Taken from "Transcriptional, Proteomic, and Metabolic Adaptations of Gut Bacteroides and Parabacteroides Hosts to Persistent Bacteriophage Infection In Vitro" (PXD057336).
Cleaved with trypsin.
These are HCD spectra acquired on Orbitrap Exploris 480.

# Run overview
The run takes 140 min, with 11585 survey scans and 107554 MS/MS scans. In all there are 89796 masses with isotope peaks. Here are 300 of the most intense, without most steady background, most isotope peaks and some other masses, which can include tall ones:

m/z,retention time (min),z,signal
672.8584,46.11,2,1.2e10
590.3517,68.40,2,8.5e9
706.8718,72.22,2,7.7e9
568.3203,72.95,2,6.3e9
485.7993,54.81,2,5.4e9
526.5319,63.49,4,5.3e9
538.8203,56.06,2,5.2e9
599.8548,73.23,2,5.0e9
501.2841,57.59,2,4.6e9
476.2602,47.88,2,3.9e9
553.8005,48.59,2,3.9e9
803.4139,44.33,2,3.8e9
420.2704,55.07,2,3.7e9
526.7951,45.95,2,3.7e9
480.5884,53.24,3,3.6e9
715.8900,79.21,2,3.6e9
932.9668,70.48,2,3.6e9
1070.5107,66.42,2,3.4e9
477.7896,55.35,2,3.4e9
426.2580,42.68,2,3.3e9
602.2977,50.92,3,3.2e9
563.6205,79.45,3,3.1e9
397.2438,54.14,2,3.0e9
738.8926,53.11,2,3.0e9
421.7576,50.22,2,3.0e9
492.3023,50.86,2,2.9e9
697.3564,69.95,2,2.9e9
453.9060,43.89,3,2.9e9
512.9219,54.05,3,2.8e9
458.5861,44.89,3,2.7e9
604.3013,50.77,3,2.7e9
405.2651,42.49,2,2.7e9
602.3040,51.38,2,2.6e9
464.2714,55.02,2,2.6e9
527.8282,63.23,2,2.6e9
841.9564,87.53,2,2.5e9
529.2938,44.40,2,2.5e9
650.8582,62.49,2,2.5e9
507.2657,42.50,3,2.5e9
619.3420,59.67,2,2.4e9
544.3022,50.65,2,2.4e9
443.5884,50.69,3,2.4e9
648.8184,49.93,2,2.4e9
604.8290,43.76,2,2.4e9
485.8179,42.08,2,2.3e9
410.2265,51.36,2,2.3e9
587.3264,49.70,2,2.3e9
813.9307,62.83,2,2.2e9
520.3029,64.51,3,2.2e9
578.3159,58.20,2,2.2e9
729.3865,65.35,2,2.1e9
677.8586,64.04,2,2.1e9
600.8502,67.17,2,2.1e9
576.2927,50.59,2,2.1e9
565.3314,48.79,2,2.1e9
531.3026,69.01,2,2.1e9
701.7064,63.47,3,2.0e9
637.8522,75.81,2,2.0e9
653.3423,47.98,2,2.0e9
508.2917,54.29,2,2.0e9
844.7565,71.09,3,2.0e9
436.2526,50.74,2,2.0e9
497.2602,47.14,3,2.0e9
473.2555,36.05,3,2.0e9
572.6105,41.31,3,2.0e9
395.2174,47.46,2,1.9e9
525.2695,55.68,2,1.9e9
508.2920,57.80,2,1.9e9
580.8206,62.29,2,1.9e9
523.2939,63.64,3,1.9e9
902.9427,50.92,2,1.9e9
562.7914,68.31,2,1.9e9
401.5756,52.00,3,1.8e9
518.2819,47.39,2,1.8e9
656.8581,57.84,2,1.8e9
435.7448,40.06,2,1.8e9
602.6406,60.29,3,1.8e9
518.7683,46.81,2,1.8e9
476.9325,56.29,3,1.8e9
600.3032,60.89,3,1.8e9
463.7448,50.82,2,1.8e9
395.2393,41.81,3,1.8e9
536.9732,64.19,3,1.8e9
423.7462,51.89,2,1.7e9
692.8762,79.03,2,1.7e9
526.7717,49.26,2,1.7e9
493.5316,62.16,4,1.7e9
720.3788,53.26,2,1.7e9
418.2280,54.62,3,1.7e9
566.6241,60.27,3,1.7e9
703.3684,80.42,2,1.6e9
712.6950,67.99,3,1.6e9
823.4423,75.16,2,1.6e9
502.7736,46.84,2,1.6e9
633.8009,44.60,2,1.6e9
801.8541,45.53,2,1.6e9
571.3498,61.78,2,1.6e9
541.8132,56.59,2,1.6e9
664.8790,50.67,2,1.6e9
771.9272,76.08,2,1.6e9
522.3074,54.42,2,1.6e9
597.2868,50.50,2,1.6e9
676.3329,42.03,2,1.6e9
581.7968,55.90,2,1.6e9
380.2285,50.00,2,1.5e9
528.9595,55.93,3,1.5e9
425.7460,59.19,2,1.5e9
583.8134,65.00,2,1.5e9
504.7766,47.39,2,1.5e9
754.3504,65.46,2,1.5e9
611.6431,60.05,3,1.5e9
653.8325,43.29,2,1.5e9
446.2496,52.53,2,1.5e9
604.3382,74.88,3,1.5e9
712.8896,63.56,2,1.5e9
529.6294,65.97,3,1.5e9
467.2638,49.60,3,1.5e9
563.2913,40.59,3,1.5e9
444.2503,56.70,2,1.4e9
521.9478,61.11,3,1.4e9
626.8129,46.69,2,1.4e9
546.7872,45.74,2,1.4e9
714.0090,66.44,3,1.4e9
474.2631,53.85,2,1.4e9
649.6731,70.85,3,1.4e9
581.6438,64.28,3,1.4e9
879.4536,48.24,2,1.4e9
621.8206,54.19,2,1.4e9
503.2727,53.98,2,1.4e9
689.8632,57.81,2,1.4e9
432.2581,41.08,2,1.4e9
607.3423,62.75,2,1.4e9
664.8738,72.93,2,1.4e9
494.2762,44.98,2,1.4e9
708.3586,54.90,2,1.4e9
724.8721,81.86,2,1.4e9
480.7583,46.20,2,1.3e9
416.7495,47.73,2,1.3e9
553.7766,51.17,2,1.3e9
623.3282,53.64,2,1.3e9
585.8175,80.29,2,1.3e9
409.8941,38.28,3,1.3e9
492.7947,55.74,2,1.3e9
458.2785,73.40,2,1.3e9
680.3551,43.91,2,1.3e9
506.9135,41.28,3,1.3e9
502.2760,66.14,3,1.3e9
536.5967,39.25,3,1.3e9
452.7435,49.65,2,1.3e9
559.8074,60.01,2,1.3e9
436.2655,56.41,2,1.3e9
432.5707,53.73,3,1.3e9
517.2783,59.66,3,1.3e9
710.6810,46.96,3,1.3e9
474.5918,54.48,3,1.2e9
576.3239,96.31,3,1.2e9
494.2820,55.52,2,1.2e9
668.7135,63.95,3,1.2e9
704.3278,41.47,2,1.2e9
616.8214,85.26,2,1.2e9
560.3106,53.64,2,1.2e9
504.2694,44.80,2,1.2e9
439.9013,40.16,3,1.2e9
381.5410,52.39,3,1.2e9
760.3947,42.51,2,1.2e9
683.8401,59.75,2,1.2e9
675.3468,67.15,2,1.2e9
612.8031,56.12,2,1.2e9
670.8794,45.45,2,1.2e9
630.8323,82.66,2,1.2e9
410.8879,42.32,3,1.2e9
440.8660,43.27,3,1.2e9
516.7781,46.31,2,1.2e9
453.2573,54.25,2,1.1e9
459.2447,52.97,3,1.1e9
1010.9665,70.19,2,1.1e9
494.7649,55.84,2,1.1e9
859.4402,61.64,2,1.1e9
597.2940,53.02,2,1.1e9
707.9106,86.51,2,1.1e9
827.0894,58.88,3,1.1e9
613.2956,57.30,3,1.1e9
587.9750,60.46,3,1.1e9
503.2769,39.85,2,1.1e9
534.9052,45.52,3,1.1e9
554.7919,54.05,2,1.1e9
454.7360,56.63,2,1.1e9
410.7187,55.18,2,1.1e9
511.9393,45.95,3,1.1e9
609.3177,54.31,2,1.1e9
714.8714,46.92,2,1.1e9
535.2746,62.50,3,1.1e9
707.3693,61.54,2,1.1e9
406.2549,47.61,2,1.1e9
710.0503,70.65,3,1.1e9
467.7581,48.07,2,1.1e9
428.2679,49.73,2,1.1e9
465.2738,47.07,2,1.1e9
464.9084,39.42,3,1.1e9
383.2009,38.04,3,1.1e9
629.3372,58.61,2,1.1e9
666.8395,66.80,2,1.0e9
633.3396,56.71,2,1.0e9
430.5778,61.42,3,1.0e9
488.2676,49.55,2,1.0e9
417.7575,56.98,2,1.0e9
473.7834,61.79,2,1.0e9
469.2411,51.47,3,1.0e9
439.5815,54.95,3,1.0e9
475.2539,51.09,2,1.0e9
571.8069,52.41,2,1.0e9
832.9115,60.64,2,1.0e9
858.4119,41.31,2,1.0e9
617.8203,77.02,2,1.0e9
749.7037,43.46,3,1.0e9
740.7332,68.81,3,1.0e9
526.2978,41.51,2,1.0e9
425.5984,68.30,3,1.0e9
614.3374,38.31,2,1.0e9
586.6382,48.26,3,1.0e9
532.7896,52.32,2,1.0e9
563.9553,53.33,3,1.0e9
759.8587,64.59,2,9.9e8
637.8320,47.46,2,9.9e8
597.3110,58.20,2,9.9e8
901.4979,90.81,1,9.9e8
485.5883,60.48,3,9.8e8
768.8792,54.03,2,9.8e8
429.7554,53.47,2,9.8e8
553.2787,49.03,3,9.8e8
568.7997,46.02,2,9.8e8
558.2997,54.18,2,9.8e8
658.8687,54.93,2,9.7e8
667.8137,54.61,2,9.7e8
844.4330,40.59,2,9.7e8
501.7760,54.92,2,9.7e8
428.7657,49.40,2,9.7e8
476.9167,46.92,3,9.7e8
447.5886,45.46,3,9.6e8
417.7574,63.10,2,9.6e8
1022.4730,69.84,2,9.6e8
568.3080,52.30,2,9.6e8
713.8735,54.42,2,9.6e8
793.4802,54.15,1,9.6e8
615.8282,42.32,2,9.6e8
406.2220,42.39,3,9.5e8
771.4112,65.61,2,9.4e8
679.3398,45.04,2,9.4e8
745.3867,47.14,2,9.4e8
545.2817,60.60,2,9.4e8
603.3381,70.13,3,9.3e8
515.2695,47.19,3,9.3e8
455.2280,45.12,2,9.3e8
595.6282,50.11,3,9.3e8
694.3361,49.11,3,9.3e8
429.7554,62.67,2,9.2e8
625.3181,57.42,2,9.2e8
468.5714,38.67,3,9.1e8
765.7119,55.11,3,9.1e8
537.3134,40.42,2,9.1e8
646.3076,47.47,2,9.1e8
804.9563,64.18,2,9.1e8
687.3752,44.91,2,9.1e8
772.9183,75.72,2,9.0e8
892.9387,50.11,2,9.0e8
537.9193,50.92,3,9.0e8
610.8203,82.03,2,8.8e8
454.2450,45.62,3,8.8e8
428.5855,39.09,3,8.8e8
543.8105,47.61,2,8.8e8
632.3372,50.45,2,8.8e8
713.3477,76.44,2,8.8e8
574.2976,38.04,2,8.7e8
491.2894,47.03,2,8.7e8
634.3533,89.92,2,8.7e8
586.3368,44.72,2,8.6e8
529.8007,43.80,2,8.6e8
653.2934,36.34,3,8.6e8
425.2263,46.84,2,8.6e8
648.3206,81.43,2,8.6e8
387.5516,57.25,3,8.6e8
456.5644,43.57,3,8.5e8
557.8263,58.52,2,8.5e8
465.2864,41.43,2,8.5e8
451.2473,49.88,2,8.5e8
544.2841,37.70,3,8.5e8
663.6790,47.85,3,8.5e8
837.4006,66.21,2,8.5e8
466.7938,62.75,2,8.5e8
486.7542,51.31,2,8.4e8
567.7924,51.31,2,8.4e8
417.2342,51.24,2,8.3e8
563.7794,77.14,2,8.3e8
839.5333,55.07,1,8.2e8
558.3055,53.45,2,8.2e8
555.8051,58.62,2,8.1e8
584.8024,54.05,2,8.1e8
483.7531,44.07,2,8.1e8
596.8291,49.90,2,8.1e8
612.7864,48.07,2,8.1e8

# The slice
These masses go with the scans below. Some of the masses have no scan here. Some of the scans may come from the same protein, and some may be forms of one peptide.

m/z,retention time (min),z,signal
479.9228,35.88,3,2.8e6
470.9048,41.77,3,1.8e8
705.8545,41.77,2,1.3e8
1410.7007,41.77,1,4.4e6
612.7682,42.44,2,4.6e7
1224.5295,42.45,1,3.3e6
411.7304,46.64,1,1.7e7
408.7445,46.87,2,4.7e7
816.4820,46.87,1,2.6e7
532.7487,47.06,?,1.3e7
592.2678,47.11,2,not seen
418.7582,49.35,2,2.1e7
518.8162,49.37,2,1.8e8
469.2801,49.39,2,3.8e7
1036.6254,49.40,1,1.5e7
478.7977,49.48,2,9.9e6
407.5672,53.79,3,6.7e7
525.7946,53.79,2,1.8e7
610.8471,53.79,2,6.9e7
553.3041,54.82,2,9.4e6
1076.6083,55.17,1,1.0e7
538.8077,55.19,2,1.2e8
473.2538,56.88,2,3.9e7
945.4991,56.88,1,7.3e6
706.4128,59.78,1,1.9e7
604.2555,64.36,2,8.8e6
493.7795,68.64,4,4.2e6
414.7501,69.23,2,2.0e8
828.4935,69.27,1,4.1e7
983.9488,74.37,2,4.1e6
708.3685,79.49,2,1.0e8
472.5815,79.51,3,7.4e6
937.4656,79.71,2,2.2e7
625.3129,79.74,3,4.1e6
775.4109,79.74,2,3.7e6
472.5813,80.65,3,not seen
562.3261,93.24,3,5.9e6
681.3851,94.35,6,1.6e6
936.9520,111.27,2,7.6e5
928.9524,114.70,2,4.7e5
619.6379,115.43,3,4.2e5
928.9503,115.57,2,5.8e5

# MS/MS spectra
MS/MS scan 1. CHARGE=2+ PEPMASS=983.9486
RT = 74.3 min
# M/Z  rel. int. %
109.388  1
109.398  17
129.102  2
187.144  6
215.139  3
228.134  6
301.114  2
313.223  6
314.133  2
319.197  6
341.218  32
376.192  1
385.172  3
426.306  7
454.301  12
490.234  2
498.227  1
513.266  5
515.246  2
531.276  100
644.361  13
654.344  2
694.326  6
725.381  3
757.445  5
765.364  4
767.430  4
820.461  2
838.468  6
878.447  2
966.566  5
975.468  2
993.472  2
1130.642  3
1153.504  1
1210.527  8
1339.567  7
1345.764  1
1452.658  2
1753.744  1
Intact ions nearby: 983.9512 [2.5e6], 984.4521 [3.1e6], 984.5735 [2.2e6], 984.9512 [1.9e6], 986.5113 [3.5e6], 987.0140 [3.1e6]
First choice: TIANDIEGC(cam)DLAGFNSNR
Conf.: 0.99
Explained peaks: a2 (187.14), b2 (215.14), y3 (376.19), y4 (490.23), b5 (515.25), y6 (694.33), y7 (765.36), y8 (878.45), y9-H2O (975.47), y9 (993.47), y10 (1153.50), y11 (1210.53), y12 (1339.57), y13 (1452.66)

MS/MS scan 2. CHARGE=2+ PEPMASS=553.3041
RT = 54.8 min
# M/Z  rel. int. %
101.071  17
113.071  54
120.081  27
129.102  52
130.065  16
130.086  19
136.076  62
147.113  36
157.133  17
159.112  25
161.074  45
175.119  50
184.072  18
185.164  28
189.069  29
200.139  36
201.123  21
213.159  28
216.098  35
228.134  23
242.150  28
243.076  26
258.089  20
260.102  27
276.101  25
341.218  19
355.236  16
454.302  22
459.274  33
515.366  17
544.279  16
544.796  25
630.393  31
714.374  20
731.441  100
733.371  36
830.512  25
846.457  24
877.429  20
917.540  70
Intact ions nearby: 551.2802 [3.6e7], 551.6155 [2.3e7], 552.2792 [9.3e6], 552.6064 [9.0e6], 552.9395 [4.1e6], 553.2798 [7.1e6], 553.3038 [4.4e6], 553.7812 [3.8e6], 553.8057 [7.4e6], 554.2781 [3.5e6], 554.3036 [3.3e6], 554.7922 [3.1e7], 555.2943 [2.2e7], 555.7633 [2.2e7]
First choice: GMSVTDVLKR
Conf.: 0.99
Explained peaks: a2 (161.07), y1 (175.12), b2 (189.07), b3-H2O (258.09), b3 (276.10), y8 2+ (459.27), y4 (515.37), precursor-NH3 2+ (544.80), y5 (630.39), y6 (731.44), y7 (830.51), y8 (917.54)

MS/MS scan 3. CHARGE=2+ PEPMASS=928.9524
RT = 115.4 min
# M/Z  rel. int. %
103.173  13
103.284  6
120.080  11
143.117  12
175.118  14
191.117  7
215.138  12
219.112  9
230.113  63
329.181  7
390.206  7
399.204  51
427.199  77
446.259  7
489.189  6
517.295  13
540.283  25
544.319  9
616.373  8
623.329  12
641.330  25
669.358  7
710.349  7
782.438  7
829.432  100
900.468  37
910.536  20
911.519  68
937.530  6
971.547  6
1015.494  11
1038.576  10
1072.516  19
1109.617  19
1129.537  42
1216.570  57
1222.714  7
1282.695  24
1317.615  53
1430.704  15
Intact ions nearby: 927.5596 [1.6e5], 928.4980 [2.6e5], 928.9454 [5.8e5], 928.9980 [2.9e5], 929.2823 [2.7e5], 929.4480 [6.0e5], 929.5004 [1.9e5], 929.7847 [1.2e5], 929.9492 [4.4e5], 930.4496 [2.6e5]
First choice: C(pyrocam)IGILTSGGDAPGMNAAIR
Conf.: 0.70
Explained peaks: y1 (175.12), LT internal (215.14), a4 (399.20), b4 (427.20), b5 (540.28), y5 (544.32), b6 (641.33), b7-H2O (710.35), y8 (829.43), y9 (900.47), y10 (1015.49), y11 (1072.52), y12 (1129.54), y13 (1216.57), y14 (1317.62), y15 (1430.70)

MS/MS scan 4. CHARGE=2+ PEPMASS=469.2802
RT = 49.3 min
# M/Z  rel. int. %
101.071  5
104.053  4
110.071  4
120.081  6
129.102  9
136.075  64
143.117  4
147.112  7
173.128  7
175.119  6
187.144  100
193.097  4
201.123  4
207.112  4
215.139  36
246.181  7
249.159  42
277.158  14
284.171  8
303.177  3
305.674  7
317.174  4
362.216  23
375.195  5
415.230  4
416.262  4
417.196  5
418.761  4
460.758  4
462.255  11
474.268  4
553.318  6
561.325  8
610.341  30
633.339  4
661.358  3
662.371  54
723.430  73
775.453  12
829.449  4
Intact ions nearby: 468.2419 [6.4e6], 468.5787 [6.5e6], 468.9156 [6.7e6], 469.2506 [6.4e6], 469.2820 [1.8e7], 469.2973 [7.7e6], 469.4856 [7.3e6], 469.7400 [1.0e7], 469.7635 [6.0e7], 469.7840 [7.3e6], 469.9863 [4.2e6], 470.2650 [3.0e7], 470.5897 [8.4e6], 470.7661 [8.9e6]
First choice: TILGHLQR
Conf.: 0.99
Explained peaks: imm. Q (101.07), imm. H (110.07), y1 (175.12), a2 (187.14), b2 (215.14), y2 (303.18), y5 2+ (305.67), y6 2+ (362.22), y3 (416.26), y7 2+ (418.76), y4 (553.32), y5 (610.34), y6 (723.43)

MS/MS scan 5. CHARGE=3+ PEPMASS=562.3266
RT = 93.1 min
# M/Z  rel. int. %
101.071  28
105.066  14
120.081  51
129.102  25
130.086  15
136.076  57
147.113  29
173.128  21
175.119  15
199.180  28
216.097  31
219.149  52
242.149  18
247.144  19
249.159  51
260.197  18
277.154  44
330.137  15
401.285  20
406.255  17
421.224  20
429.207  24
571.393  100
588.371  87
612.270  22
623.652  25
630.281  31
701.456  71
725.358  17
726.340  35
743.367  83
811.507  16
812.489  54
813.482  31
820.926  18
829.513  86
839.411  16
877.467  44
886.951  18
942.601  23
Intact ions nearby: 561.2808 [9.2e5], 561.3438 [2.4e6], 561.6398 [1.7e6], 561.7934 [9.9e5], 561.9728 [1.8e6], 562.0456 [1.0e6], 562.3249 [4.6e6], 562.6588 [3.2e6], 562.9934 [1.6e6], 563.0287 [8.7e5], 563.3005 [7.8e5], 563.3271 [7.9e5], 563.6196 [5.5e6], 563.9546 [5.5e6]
First choice: SQNVSNIIQLGGTILK
Conf.: 0.99
Explained peaks: imm. Q (101.07), y1-H2O (129.10), y1-NH3 (130.09), y1 (147.11), b2 (216.10), IQ internal (242.15), y2 (260.20), b3 (330.14), y8-H2O 2+ (406.26), b4 (429.21), y6 (588.37), b6-H2O (612.27), b6 (630.28), y7 (701.46), b7-H2O (725.36), b7-NH3 (726.34), b7 (743.37), y8-H2O (811.51), y8-NH3 (812.49), y8 (829.51), y9 (942.60)

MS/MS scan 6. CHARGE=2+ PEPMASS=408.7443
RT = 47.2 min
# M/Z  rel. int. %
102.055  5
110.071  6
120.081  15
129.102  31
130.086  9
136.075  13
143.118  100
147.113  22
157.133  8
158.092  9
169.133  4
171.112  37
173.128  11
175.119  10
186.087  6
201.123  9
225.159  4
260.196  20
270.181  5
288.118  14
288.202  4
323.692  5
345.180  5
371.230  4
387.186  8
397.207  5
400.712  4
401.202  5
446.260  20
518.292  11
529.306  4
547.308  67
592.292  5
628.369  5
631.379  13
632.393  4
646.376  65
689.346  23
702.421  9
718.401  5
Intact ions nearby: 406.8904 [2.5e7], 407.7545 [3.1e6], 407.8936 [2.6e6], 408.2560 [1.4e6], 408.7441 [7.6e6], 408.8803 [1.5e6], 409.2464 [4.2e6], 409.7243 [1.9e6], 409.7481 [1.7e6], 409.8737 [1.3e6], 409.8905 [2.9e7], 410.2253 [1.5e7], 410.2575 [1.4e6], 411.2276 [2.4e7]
First choice: GLVTGEIK
Conf.: 0.98
Explained peaks: imm. E (102.06), y1-H2O (129.10), y1-NH3 (130.09), a2 (143.12), y1 (147.11), b2 (171.11), VT-CO internal (173.13), VT internal (201.12), y2 (260.20), b3 (270.18), TGE internal (288.12), y6 2+ (323.69), b4 (371.23), VTGE internal (387.19), TGEI internal (401.20), y4 (446.26), y5 (547.31), y6-H2O (628.37), y6 (646.38)

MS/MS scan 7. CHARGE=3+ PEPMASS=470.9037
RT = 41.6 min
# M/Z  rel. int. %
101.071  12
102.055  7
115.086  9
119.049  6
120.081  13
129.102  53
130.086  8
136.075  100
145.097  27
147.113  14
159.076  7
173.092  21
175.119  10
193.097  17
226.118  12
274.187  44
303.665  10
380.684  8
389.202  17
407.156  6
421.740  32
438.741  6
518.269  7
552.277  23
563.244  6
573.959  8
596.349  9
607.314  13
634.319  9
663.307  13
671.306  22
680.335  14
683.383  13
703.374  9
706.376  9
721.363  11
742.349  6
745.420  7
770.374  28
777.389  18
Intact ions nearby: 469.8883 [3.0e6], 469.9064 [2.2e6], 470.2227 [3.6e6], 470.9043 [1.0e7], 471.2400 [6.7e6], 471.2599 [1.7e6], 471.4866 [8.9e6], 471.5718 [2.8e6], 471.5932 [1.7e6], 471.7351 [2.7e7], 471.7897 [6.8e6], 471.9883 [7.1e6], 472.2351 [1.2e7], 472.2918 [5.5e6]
First choice: VKNEYPQYDVR
Conf.: 0.99
Explained peaks: imm. Q (101.07), imm. E (102.06), imm. Y (136.08), y1 (175.12), y2 (274.19), y6-NH3 2+ (380.68), NEY internal (407.16), y4 (552.28), b5 (634.32), y5-NH3 (663.31), y5 (680.34), y6 (777.39)

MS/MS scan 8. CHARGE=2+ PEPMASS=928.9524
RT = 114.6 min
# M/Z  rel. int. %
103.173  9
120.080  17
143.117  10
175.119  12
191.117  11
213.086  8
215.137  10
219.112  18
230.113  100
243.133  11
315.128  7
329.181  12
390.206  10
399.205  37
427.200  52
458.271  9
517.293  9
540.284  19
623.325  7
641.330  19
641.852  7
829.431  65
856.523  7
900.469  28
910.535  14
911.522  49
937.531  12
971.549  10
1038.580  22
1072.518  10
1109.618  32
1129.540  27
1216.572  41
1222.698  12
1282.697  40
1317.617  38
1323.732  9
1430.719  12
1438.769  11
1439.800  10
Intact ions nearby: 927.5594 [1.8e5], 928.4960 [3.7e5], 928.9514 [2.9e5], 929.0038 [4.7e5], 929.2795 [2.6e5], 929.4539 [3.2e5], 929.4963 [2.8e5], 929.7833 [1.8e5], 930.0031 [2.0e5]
First choice: C(pyrocam)IGILTSGGDAPGMNAAIR
Conf.: 0.35
Explained peaks: y1 (175.12), a4 (399.21), b4 (427.20), b5 (540.28), b6-H2O (623.33), b6 (641.33), y8 (829.43), y9 (900.47), y11 (1072.52), y12 (1129.54), y13 (1216.57), y14 (1317.62)

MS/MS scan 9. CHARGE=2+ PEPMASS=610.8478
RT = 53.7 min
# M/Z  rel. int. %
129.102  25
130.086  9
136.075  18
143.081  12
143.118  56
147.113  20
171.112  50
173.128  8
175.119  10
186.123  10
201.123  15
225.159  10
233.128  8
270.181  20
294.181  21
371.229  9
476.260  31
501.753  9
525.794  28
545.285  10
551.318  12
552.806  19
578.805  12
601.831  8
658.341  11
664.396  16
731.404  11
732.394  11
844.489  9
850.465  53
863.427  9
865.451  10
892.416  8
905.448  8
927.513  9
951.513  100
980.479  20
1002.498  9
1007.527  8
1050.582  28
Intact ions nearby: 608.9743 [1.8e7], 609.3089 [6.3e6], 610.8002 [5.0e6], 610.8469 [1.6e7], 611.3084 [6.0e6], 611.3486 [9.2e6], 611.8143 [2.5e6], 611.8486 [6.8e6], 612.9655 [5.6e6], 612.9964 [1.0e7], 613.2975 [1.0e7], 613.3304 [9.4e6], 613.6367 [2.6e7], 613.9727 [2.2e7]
Compared with scan 6, the neutral mass is about 404.21 Da heavier. Recurring here: scan 6's b2, b3, b4 and y1. Moved by the same mass, divided by the ion's charge: scan 6's y2 to 664.40 (y5 here), y4 to 850.47 (y7 here), y5 to 951.51 (y8 here), y6 to 1050.58 (y9 here), y6 2+ to 525.79 (y9 2+ here).
First choice: GLVTGEIKEFK
Conf.: 0.99
Explained peaks: y1-H2O (129.10), y1-NH3 (130.09), a2 (143.12), y1 (147.11), b2 (171.11), VT-CO internal (173.13), VT internal (201.12), b3 (270.18), y2 (294.18), b4 (371.23), y8 2+ (476.26), y9 2+ (525.79), y4 (551.32), y5 (664.40), y7 (850.47), b9 (927.51), y8 (951.51), y9 (1050.58)

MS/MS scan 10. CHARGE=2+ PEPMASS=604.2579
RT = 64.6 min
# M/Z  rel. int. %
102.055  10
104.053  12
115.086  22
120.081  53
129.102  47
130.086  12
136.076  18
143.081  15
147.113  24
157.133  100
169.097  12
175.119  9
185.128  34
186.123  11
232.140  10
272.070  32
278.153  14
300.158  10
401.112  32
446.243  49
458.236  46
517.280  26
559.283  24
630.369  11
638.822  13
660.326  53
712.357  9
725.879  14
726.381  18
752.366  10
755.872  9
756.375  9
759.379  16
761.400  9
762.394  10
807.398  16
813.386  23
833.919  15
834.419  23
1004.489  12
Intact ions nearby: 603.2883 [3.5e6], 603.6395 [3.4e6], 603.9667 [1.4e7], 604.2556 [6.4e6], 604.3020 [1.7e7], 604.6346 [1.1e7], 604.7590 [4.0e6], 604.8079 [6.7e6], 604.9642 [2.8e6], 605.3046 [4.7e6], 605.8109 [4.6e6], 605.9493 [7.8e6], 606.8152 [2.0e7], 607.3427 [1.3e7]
First choice: C(cam)Q(-nh3)EFTTPEGR
Conf.: 0.75
Explained peaks: imm. E (102.06), imm. F (120.08), y1 (175.12), y2 (232.14), b2 (272.07), TTP internal (300.16), b3 (401.11), y4 (458.24), y5 (559.28), y6 (660.33), y7 (807.40)

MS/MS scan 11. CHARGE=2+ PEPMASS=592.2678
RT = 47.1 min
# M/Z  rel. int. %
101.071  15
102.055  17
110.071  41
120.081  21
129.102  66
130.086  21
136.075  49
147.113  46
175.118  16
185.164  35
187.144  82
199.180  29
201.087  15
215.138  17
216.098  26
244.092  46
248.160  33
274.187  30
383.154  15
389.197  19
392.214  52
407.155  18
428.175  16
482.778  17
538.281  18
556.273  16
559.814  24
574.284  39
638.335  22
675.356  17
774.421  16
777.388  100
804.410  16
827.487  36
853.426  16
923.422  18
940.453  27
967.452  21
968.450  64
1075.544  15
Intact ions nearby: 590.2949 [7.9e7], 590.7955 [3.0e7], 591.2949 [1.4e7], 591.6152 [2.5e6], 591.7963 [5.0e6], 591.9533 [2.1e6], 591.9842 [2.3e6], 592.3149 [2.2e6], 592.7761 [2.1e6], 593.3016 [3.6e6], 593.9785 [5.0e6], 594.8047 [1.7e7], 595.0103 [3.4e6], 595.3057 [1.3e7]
Against scan 7, this peptide measures about 227.17 Da lighter. The peaks in common include scan 7's y1, y2 and y6. Moved by the same mass: that scan's b5 to 407.16 (b3 here).
First choice: NEYPQYDVR
Conf.: 0.90
Explained peaks: imm. Q (101.07), imm. E (102.06), imm. Y (136.08), y1 (175.12), a2 (216.10), b2 (244.09), y2 (274.19), y6 2+ (389.20), b3 (407.16), y6 (777.39), y7-NH3 (923.42), y7 (940.45)

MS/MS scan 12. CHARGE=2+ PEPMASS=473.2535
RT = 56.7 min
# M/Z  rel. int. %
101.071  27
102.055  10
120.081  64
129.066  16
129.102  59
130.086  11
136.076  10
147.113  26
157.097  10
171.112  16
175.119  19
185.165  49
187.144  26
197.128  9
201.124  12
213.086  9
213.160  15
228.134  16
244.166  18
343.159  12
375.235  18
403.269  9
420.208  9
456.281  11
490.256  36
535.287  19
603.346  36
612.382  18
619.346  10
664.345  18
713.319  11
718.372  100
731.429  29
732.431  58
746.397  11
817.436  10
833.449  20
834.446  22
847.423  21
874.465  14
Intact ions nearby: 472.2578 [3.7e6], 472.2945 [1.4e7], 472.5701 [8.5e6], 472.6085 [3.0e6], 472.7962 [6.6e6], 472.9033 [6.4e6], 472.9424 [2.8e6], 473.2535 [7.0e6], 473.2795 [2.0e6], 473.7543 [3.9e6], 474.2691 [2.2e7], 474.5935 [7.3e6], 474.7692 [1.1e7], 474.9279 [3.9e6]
First choice: AGVDIDLSR
Conf.: 0.99
Explained peaks: a2 (101.07), b2 (129.07), y1 (175.12), b3 (228.13), b4 (343.16), y3 (375.24), y4 (490.26), y5 (603.35), y6 (718.37), y7 (817.44), y8 (874.47)

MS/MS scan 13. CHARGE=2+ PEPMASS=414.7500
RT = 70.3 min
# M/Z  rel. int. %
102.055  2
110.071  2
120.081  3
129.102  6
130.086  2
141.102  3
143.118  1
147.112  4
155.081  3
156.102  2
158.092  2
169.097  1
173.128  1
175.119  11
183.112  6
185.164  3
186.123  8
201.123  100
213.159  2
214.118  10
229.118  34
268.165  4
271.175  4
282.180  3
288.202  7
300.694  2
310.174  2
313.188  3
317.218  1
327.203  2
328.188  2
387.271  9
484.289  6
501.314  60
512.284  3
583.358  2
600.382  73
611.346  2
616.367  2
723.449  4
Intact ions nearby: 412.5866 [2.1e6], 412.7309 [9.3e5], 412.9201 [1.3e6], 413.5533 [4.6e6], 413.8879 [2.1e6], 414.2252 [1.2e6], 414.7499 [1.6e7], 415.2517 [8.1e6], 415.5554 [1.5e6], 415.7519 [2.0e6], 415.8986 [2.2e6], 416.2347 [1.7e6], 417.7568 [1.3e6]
First choice: DLVNVLR
Conf.: 0.98
Explained peaks: y1-NH3 (158.09), y1 (175.12), LV-CO internal (185.16), VN-CO internal (186.12), a2 (201.12), LV internal (213.16), VN internal (214.12), b2 (229.12), y2-NH3 (271.18), y2 (288.20), y5 2+ (300.69), b3-H2O (310.17), VNV internal (313.19), LVN internal (327.20), b3 (328.19), y3 (387.27), y4-NH3 (484.29), y4 (501.31), y5-NH3 (583.36), y5 (600.38)

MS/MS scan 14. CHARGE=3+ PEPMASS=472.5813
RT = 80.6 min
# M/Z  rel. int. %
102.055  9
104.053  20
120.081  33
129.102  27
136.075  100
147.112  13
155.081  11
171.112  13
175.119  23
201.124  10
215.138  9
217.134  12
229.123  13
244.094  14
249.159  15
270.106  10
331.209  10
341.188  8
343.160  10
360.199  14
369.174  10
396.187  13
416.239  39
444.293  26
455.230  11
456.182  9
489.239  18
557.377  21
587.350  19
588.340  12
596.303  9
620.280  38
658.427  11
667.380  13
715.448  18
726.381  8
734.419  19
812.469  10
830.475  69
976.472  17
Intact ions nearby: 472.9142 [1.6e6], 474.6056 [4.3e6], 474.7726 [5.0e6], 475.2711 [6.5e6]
First choice: LGAAAIDAIMEGQR
Conf.: 0.90
Explained peaks: imm. E (102.06), imm. M (104.05), b2 (171.11), y1 (175.12), y3 (360.20), y4 (489.24), y5 (620.28)

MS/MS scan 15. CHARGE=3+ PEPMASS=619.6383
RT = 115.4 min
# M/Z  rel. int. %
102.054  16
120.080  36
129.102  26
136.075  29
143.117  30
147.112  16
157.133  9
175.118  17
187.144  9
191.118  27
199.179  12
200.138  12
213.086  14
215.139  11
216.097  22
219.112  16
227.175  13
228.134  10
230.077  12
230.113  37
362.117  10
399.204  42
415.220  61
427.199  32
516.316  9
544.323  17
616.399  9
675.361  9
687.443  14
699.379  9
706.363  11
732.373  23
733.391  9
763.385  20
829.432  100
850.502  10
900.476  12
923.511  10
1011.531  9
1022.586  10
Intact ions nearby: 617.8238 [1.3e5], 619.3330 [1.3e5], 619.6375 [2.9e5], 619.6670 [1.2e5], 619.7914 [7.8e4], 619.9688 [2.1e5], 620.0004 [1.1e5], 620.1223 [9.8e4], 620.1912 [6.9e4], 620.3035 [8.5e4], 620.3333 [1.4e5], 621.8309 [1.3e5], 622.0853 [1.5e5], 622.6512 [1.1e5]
First choice: C(pyrocam)IGILTSGGDAPGMNAAIR
Conf.: 0.35
Explained peaks: y1 (175.12), GGD internal (230.08), a4 (399.20), y8 2+ (415.22), b4 (427.20), y5 (544.32), y6 (675.36), y7 (732.37), y16-H2O 2+ (763.39), y8 (829.43), y9 (900.48)

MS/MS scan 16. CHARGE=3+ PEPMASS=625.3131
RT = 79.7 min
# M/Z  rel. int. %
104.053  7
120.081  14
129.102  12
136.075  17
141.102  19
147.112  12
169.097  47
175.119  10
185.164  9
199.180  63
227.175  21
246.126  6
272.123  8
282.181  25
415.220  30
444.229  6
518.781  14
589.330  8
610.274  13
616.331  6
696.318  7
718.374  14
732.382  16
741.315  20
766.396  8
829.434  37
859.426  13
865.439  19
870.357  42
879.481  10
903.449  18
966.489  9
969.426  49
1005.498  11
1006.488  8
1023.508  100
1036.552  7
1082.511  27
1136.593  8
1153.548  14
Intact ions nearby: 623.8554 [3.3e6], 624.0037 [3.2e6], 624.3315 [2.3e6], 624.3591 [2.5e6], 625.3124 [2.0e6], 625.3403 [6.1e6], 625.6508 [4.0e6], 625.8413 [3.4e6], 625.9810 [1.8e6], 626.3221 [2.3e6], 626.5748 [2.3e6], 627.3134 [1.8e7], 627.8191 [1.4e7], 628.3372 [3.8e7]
First choice: C(cam)IGILTSGGDAPGMNAAIR
Conf.: 0.90
Explained peaks: imm. M (104.05), y1 (175.12), a2 (246.13), y8 2+ (415.22), b4 (444.23), y7 (732.38), y8 (829.43), b9 (859.43)
Likely co-fragmented peptide: IIGTFEEITAR (2+, m/z 625.34): b2 (227.18), y5 (589.33), y6 (718.37), y7 (865.44), y8 (966.49), y9 (1023.51), y10 (1136.59)

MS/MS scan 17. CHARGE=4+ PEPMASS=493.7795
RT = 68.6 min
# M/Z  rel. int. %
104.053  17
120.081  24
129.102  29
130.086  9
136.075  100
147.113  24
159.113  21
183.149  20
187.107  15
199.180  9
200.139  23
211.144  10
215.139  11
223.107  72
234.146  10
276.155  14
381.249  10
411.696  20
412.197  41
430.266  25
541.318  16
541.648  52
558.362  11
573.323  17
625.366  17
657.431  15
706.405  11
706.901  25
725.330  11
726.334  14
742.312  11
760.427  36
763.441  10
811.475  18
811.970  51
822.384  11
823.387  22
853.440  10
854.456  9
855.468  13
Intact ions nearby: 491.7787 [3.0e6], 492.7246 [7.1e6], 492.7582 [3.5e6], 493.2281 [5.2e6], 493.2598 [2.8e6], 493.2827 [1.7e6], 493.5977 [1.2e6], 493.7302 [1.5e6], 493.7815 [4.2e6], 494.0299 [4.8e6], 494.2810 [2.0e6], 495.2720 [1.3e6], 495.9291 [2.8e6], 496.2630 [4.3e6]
First choice: unidentified

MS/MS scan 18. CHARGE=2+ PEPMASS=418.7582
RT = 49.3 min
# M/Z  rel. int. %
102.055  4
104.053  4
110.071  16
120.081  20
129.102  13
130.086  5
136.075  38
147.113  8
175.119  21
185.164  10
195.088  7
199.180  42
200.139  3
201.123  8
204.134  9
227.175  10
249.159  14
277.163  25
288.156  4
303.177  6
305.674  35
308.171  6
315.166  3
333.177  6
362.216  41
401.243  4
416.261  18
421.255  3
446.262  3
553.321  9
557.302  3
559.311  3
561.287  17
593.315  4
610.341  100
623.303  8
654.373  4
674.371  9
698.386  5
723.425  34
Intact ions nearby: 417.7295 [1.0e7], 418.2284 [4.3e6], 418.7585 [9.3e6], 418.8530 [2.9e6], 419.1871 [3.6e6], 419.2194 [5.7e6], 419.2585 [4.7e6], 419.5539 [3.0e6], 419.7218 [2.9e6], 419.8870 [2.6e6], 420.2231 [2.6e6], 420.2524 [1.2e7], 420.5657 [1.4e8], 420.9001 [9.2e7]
Relative to scan 4, the neutral mass is about 101.04 Da lighter. Shared peaks include scan 4's y1, y2, y3, y4, y5, y5 2+, y6 and y6 2+.
First choice: ILGHLQR
Conf.: 0.99
Explained peaks: imm. H (110.07), y1 (175.12), GH internal (195.09), a2 (199.18), b2 (227.18), y4 2+ (277.16), y2 (303.18), y5 2+ (305.67), LGH internal (308.17), y6 2+ (362.22), y3 (416.26), b4 (421.26), y4 (553.32), y5-NH3 (593.32), y5 (610.34), y6 (723.43)

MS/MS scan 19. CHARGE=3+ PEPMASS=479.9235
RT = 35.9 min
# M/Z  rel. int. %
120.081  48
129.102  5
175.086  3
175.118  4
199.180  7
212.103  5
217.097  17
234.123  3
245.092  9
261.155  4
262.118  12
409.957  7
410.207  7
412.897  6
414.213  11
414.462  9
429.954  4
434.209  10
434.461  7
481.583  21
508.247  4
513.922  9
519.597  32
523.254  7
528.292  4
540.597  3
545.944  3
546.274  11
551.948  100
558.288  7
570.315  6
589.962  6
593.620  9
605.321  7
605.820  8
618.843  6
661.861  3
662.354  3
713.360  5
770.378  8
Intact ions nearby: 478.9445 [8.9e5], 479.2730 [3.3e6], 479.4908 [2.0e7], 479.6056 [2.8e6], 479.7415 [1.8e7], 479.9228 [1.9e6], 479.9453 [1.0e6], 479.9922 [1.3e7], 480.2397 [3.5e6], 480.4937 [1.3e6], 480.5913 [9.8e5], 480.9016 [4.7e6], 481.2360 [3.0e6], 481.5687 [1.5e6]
First choice: GGSPTAHDRILASR
Conf.: 0.90
Explained peaks: y1 (175.12), y11 3+ (412.90), y10 2+ (570.32), y11 2+ (618.84), y12 2+ (662.35)

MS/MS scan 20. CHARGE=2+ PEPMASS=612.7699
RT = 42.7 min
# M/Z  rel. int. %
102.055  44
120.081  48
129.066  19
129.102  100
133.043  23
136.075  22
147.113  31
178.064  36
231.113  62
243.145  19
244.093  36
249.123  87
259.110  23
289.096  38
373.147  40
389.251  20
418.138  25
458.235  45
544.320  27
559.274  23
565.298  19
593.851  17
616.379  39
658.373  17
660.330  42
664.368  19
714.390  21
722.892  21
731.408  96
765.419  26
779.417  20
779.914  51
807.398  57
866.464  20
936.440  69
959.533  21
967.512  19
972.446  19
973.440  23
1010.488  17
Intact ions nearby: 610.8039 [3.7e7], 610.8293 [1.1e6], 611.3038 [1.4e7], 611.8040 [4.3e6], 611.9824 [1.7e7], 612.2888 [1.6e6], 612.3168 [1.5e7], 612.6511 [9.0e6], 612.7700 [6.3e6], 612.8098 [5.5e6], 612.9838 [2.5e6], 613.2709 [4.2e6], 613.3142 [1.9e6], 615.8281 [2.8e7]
First choice: C(cam)QEFTTPEGR
Conf.: 0.99
Explained peaks: imm. E (102.06), imm. F (120.08), a1 (133.04), b2 (289.10), b3 (418.14), y4 (458.24), y6 (660.33), y7 (807.40), y8 (936.44)
Likely co-fragmented peptide: AGETTTVTAVM(ox)K (2+, m/z 612.81): b2 (129.07), y1 (147.11), y5 (565.30), y6 (664.37), y7 (765.42), y8 (866.46), y9 (967.51)

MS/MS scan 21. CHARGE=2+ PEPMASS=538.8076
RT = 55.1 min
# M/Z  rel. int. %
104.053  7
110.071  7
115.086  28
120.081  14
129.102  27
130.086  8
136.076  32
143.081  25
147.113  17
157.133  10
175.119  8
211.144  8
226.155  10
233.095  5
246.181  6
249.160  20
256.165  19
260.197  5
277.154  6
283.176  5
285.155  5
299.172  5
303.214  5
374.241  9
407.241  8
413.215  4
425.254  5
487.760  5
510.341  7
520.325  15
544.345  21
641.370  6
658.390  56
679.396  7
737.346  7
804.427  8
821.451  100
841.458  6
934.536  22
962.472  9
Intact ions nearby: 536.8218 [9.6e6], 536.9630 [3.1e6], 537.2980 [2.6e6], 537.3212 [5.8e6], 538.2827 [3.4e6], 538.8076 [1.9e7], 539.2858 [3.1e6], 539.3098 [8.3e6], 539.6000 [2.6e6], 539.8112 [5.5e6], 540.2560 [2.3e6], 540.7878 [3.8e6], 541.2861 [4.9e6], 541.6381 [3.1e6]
First choice: AAIYNGLQVK
Conf.: 0.99
Explained peaks: a2 (115.09), y1-H2O (129.10), y1-NH3 (130.09), imm. Y (136.08), b2 (143.08), y1 (147.11), y2 (246.18), IY-CO internal (249.16), b3 (256.17), IY internal (277.15), NGL internal (285.16), GLQ internal (299.17), y3 (374.24), NGLQ internal (413.22), y5 (544.35), y6 (658.39), y7-NH3 (804.43), y7 (821.45), y8 (934.54)

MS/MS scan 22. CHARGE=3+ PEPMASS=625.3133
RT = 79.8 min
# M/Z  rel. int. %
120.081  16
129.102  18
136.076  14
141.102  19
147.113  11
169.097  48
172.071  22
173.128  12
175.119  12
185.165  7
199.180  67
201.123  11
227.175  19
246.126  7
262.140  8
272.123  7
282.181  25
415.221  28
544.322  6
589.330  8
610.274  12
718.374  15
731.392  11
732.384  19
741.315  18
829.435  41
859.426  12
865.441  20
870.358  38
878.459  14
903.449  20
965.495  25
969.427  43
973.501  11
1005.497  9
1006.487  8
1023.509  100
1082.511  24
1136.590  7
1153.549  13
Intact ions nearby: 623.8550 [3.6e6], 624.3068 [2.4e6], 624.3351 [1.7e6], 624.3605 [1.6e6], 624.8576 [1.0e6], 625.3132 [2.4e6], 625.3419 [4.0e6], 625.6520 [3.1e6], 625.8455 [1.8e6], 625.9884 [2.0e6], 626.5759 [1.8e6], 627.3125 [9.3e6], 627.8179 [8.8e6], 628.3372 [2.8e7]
The same precursor as scan 16 and at about the same time. The peaks in common include that scan's b9, y1, y7, y8 and y8 2+.
First choice: C(cam)IGILTSGGDAPGMNAAIR
Conf.: 0.90
Explained peaks: y1 (175.12), a2 (246.13), y8 2+ (415.22), y5 (544.32), y7 (732.38), y8 (829.44), b9 (859.43)
Likely co-fragmented peptide: IIGTFEEITAR (2+, m/z 625.34): b2 (227.18), y5 (589.33), y6 (718.37), y7 (865.44), y9 (1023.51), y10 (1136.59)

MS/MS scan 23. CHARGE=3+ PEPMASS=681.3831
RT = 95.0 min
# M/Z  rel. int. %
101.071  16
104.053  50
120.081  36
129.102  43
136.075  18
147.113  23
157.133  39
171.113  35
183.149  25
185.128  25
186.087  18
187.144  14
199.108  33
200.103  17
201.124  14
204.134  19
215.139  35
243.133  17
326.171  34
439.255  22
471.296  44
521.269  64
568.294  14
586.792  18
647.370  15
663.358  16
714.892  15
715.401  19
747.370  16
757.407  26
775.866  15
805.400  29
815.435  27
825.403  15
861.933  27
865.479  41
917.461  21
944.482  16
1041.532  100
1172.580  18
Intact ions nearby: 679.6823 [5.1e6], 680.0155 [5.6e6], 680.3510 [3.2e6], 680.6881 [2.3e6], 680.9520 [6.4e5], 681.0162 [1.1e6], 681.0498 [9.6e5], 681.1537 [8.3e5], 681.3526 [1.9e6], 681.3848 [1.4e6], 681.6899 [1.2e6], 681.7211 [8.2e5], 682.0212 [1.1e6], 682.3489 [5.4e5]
First choice: no reliable match
Several fragments fit a peptide of similar m/z: AIIDSSLGIMPENNGEIIR (3+, m/z 681.36): b2 (185.13), b8 (757.41), y7 (815.44), y8 (944.48), y9 (1041.53), y10 (1172.58)

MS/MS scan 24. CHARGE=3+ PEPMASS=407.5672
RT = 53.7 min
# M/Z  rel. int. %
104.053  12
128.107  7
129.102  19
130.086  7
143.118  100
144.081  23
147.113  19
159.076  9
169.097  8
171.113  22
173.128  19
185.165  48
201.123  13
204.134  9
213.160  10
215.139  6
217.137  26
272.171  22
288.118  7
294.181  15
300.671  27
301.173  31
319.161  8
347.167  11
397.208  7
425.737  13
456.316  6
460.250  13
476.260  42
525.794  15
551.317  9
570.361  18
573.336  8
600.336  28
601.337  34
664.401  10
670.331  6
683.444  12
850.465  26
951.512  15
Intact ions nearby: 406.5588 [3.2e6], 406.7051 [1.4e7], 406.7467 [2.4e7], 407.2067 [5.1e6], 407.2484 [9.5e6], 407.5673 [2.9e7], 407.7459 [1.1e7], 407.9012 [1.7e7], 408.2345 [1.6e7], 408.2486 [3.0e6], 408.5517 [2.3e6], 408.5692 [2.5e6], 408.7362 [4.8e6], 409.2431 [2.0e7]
The same neutral mass as scan 9, in a different charge state and at about the same time. Recurring here: scan 9's y1, y2, y4, y5, y7, y8, y8 2+ and y9 2+.
First choice: GLVTGEIKEFK
Conf.: 0.99
Explained peaks: y1-H2O (129.10), y1-NH3 (130.09), a2 (143.12), y1 (147.11), TG internal (159.08), b2 (171.11), VT-CO internal (173.13), LV-CO internal (185.17), VT internal (201.12), LV internal (213.16), TGE internal (288.12), y2 (294.18), y7 2+ (425.74), y8 2+ (476.26), y9 2+ (525.79), y4 (551.32), y10-H2O 2+ (573.34), y5 (664.40), y7 (850.47), y8 (951.51)

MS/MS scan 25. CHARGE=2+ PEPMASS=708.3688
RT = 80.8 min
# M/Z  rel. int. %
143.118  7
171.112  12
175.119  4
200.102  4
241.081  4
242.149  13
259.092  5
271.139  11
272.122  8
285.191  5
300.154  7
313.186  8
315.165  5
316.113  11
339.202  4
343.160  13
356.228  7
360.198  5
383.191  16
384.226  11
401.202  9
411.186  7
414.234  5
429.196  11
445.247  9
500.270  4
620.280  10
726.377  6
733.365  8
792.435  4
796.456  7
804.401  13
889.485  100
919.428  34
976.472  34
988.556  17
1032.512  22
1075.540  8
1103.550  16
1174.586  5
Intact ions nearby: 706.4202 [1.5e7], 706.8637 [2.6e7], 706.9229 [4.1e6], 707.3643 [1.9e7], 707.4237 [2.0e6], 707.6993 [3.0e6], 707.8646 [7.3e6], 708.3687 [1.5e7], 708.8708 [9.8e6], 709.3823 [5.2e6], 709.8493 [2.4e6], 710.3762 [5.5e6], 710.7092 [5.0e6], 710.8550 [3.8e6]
The same neutral mass as scan 14, in a different charge state and at about the same time. Shared peaks include that scan's b2, y1, y3 and y5.
First choice: LGAAAIDAIMEGQR
Conf.: 0.99
Explained peaks: a2 (143.12), b2 (171.11), y1 (175.12), GAA internal (200.10), b3 (242.15), GAAA internal (271.14), a4 (285.19), AID internal (300.15), b4 (313.19), a5 (356.23), y3 (360.20), b5 (384.23), y5 (620.28), y6 (733.37), b9 (796.46), y7 (804.40), y8 (919.43), y9 (1032.51), y10 (1103.55), y11 (1174.59)

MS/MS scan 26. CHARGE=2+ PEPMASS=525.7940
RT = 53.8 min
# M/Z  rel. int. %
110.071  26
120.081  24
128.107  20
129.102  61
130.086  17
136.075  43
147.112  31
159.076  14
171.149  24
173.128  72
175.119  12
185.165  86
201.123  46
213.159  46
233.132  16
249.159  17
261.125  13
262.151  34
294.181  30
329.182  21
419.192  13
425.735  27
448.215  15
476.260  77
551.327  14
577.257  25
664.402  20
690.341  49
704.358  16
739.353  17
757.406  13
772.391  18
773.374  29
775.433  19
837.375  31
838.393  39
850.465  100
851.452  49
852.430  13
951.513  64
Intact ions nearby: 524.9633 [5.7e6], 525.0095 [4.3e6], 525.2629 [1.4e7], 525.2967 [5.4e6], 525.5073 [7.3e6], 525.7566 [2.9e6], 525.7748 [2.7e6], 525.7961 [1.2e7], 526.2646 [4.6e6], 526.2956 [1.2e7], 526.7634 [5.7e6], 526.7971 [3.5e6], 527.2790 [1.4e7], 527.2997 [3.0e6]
Against scan 24, this peptide measures about 170.11 Da lighter. The peaks in common include that scan's y1, y2, y5, y7, y7 2+, y8 and y8 2+.
First choice: VTGEIKEFK
Conf.: 0.99
Explained peaks: imm. F (120.08), y1-H2O (129.10), y1-NH3 (130.09), y1 (147.11), TG internal (159.08), a2 (173.13), b2 (201.12), y2 (294.18), y7 2+ (425.74), y8 2+ (476.26), y5 (664.40), b7 (757.41), y6-H2O (775.43), y7 (850.47), y8 (951.51)

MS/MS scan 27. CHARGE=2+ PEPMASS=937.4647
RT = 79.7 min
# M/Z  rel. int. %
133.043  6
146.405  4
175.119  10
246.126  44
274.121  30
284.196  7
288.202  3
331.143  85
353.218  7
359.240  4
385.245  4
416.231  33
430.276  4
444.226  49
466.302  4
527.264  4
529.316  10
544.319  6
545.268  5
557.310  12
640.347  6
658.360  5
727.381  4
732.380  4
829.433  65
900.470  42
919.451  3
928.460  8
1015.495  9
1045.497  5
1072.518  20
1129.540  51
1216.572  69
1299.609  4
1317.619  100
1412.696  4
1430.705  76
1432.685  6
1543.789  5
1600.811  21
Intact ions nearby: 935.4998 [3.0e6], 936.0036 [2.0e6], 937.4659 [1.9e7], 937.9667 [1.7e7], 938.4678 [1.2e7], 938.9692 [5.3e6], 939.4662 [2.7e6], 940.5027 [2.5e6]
Same neutral mass as scan 16, at another charge and at about the same time. Recurring here: that scan's b4, y1, y7 and y8.
First choice: C(cam)IGILTSGGDAPGMNAAIR
Conf.: 0.99
Explained peaks: a1 (133.04), y1 (175.12), a2 (246.13), b2 (274.12), IGI internal (284.20), y2 (288.20), b3 (331.14), y3 (359.24), GILT internal (385.25), a4 (416.23), y4 (430.28), b4 (444.23), a5 (529.32), y5 (544.32), b5 (557.31), b6-H2O (640.35), b6 (658.36), b7-H2O (727.38), y7 (732.38), y8 (829.43), y9 (900.47), precursor-H2O 2+ (928.46), y10 (1015.50), b11 (1045.50), y11 (1072.52), y12 (1129.54), y13 (1216.57), y14-H2O (1299.61), y14 (1317.62), y15-H2O (1412.70), y15 (1430.71), y16 (1543.79), y17 (1600.81)

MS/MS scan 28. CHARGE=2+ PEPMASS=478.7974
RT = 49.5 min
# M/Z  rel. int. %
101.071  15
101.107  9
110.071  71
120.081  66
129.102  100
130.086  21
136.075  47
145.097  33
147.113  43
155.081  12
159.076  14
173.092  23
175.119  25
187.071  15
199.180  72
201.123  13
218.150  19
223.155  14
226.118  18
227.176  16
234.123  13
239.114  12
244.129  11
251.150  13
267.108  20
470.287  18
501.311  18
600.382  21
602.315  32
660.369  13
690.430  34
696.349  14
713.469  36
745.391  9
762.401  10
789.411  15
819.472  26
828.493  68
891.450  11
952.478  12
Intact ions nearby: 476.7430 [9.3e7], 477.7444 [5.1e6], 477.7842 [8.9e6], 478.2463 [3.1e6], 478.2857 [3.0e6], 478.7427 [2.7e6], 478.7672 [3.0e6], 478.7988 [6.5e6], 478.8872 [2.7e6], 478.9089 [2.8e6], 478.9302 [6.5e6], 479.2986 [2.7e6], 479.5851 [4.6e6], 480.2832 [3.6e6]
Relative to scan 13, this peptide measures about 128.09 Da heavier. The peaks in common include that scan's y1, y4 and y5.
First choice: KDLVNVLR
Conf.: 0.99
Explained peaks: a1 (101.11), y1 (175.12), b2-H2O (226.12), b2 (244.13), precursor-NH3 2+ (470.29), y4 (501.31), y5 (600.38), y6 (713.47), y7 (828.49)

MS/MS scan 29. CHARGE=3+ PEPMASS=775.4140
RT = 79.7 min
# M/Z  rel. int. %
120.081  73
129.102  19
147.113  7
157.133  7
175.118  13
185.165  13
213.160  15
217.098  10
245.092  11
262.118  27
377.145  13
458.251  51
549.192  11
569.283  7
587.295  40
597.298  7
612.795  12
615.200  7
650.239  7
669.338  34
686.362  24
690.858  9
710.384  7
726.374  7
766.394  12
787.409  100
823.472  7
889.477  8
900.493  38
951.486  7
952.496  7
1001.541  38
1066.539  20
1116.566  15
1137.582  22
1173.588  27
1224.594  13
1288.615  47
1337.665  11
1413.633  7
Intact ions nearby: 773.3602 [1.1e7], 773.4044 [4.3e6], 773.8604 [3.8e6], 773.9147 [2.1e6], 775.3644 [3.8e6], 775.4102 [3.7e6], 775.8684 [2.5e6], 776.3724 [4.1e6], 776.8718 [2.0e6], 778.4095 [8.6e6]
First choice: unknown
Several fragments fit a peptide of similar m/z: FNDGDTITVEPWR (2+, m/z 775.36): y1 (175.12), b2 (262.12), b3 (377.15), y3 (458.25), b5 (549.19), y4 (587.30), b6 (650.24), y5 (686.36), y6 (787.41), y7 (900.49), y8 (1001.54), y9 (1116.57), y10 (1173.59), y11 (1288.62)

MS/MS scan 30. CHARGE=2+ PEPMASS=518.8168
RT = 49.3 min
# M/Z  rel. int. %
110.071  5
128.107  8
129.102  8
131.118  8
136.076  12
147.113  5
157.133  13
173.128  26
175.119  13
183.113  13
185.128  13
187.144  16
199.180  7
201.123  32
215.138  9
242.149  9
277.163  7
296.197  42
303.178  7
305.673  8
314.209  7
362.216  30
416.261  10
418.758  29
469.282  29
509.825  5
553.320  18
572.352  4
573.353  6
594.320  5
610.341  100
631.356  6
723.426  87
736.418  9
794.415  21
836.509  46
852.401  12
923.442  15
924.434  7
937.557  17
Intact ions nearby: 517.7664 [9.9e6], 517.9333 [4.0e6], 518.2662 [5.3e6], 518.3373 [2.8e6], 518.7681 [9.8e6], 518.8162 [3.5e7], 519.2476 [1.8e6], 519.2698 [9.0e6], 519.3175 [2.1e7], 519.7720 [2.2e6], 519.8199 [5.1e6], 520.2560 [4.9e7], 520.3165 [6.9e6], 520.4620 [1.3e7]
Compared with scan 4, this peptide measures about 99.07 Da heavier. The two peak together, so the shorter may have broken off the longer in the ion source. Shared peaks include that scan's y2, y3, y4, y5, y5 2+, y6, y6 2+ and y7 2+. Moved by the same mass: scan 4's b2 to 314.21 (b3 here).
First choice: VTILGHLQR
Conf.: 0.99
Explained peaks: imm. H (110.07), a2 (173.13), y1 (175.12), b2-H2O (183.11), TI-CO internal (187.14), b2 (201.12), TI internal (215.14), LQ internal (242.15), y4 2+ (277.16), b3-H2O (296.20), y2 (303.18), y5 2+ (305.67), b3 (314.21), y6 2+ (362.22), y3 (416.26), y7 2+ (418.76), y8 2+ (469.28), y4 (553.32), y5 (610.34), y6 (723.43), y7 (836.51), y8 (937.56)

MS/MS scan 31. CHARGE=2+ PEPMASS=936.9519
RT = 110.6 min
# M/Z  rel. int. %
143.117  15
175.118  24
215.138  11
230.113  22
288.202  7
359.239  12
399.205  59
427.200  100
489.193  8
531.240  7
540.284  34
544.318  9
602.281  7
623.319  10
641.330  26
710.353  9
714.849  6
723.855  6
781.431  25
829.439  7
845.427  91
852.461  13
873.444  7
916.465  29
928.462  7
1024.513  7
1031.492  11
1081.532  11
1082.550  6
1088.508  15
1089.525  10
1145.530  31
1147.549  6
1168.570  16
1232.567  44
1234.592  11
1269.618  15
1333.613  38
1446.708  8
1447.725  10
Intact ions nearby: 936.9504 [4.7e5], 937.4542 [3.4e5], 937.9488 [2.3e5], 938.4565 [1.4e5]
First choice: C(pyrocam)IGILTSGGDAPGM(ox)NAAIR
Conf.: 0.40
Other contenders: C(pyrocam)IGILTSGGDAP(ox)GMNAAIR, probability 0.30
Explained peaks, taking the likeliest candidate: y1 (175.12), LT internal (215.14), y2 (288.20), y3 (359.24), a4 (399.21), b4 (427.20), b5 (540.28), y5 (544.32), b6-H2O (623.32), b6 (641.33), b7-H2O (710.35), y15-H2O 2+ (714.85), y15 2+ (723.86), y8-CH4SO (781.43), y8 (845.43), y9-CH4SO (852.46), y9 (916.47), y11-CH4SO (1024.51), y10 (1031.49), y12-CH4SO (1081.53), y11 (1088.51), y12 (1145.53), y13-CH4SO (1168.57), y13 (1232.57), y14-CH4SO (1269.62), y14 (1333.61), y15 (1446.71)

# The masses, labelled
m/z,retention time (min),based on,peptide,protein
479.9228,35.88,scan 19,GGSPTAHDRILASR,pfkA
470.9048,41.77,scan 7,VKNEYPQYDVR,pfkA
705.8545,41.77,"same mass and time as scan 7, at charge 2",VKNEYPQYDVR,pfkA
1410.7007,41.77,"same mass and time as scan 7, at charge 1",VKNEYPQYDVR,pfkA
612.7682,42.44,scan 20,C(cam)QEFTTPEGR,pfkA
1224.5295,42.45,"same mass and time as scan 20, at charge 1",C(cam)QEFTTPEGR,pfkA
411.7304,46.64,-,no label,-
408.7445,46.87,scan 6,GLVTGEIK,pfkA
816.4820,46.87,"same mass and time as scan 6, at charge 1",GLVTGEIK,pfkA
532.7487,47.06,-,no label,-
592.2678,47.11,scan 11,NEYPQYDVR,pfkA
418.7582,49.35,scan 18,ILGHLQR,pfkA (or a close relative)
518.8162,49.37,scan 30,VTILGHLQR,pfkA
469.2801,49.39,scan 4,TILGHLQR,pfkA
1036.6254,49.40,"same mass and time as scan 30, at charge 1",VTILGHLQR,pfkA
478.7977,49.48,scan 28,KDLVNVLR,pfkA
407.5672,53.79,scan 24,GLVTGEIKEFK,pfkA
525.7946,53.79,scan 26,VTGEIKEFK,pfkA
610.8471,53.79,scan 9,GLVTGEIKEFK,pfkA
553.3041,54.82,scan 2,GMSVTDVLKR,3'-5' exonuclease (A0AAQ0RTF6)
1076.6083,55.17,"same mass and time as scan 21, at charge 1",AAIYNGLQVK,pfkA
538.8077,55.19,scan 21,AAIYNGLQVK,pfkA
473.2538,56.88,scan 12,AGVDIDLSR,3'-5' exonuclease (A0AAQ0RTF6)
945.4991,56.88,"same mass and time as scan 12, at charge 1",AGVDIDLSR,3'-5' exonuclease (A0AAQ0RTF6)
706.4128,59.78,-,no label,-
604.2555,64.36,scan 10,C(cam)Q(-nh3)EFTTPEGR (uncertain),"pfkA, if the peptide is right"
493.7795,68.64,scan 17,no label,-
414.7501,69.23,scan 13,DLVNVLR,pfkA
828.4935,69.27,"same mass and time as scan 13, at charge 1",DLVNVLR,pfkA
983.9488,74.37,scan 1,TIANDIEGC(cam)DLAGFNSNR,3'-5' exonuclease (A0AAQ0RTF6)
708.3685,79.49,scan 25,LGAAAIDAIMEGQR,pfkA
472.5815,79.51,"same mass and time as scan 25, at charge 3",LGAAAIDAIMEGQR,pfkA
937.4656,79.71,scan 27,C(cam)IGILTSGGDAPGMNAAIR,pfkA
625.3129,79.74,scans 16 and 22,C(cam)IGILTSGGDAPGMNAAIR,pfkA
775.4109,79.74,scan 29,no label,-
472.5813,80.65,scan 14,LGAAAIDAIMEGQR,pfkA
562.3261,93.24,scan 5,SQNVSNIIQLGGTILK,pfkA
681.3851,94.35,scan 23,no label,-
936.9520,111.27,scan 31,C(pyrocam)IGILTSGGDAPGM(ox)NAAIR (only a guess),"pfkA, if the peptide is right"
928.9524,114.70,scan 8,C(pyrocam)IGILTSGGDAPGMNAAIR (only a guess),"pfkA, if the peptide is right"
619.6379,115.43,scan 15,C(pyrocam)IGILTSGGDAPGMNAAIR (only a guess),"pfkA, if the peptide is right"
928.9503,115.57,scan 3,C(pyrocam)IGILTSGGDAPGMNAAIR (uncertain),"pfkA, if the peptide is right"

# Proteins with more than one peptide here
- Scans 1, 2 and 12: 3 peptides of 3'-5' exonuclease (DWX27_07735, A0AAQ0RTF6, Bacteroides intestinalis). These scans cover residues 80-97, 110-118 and 215-224 of its 256 residues.
- Scans 4, 5, 6, 7, 9, 11, 13, 14, 16, 18, 19, 20, 21, 22, 24, 25, 26, 27, 28 and 30: 16 peptides of ATP-dependent 6-phosphofructokinase (pfkA, A0A3E4IK69, Bacteroides intestinalis). These scans cover residues 6-24, 29-38, 46-72, 76-85, 240-287 and 315-322 of its 326 residues. 1 of the peptides could also come from a close relative. Scans 3, 8, 10, 15 and 31 may belong here too.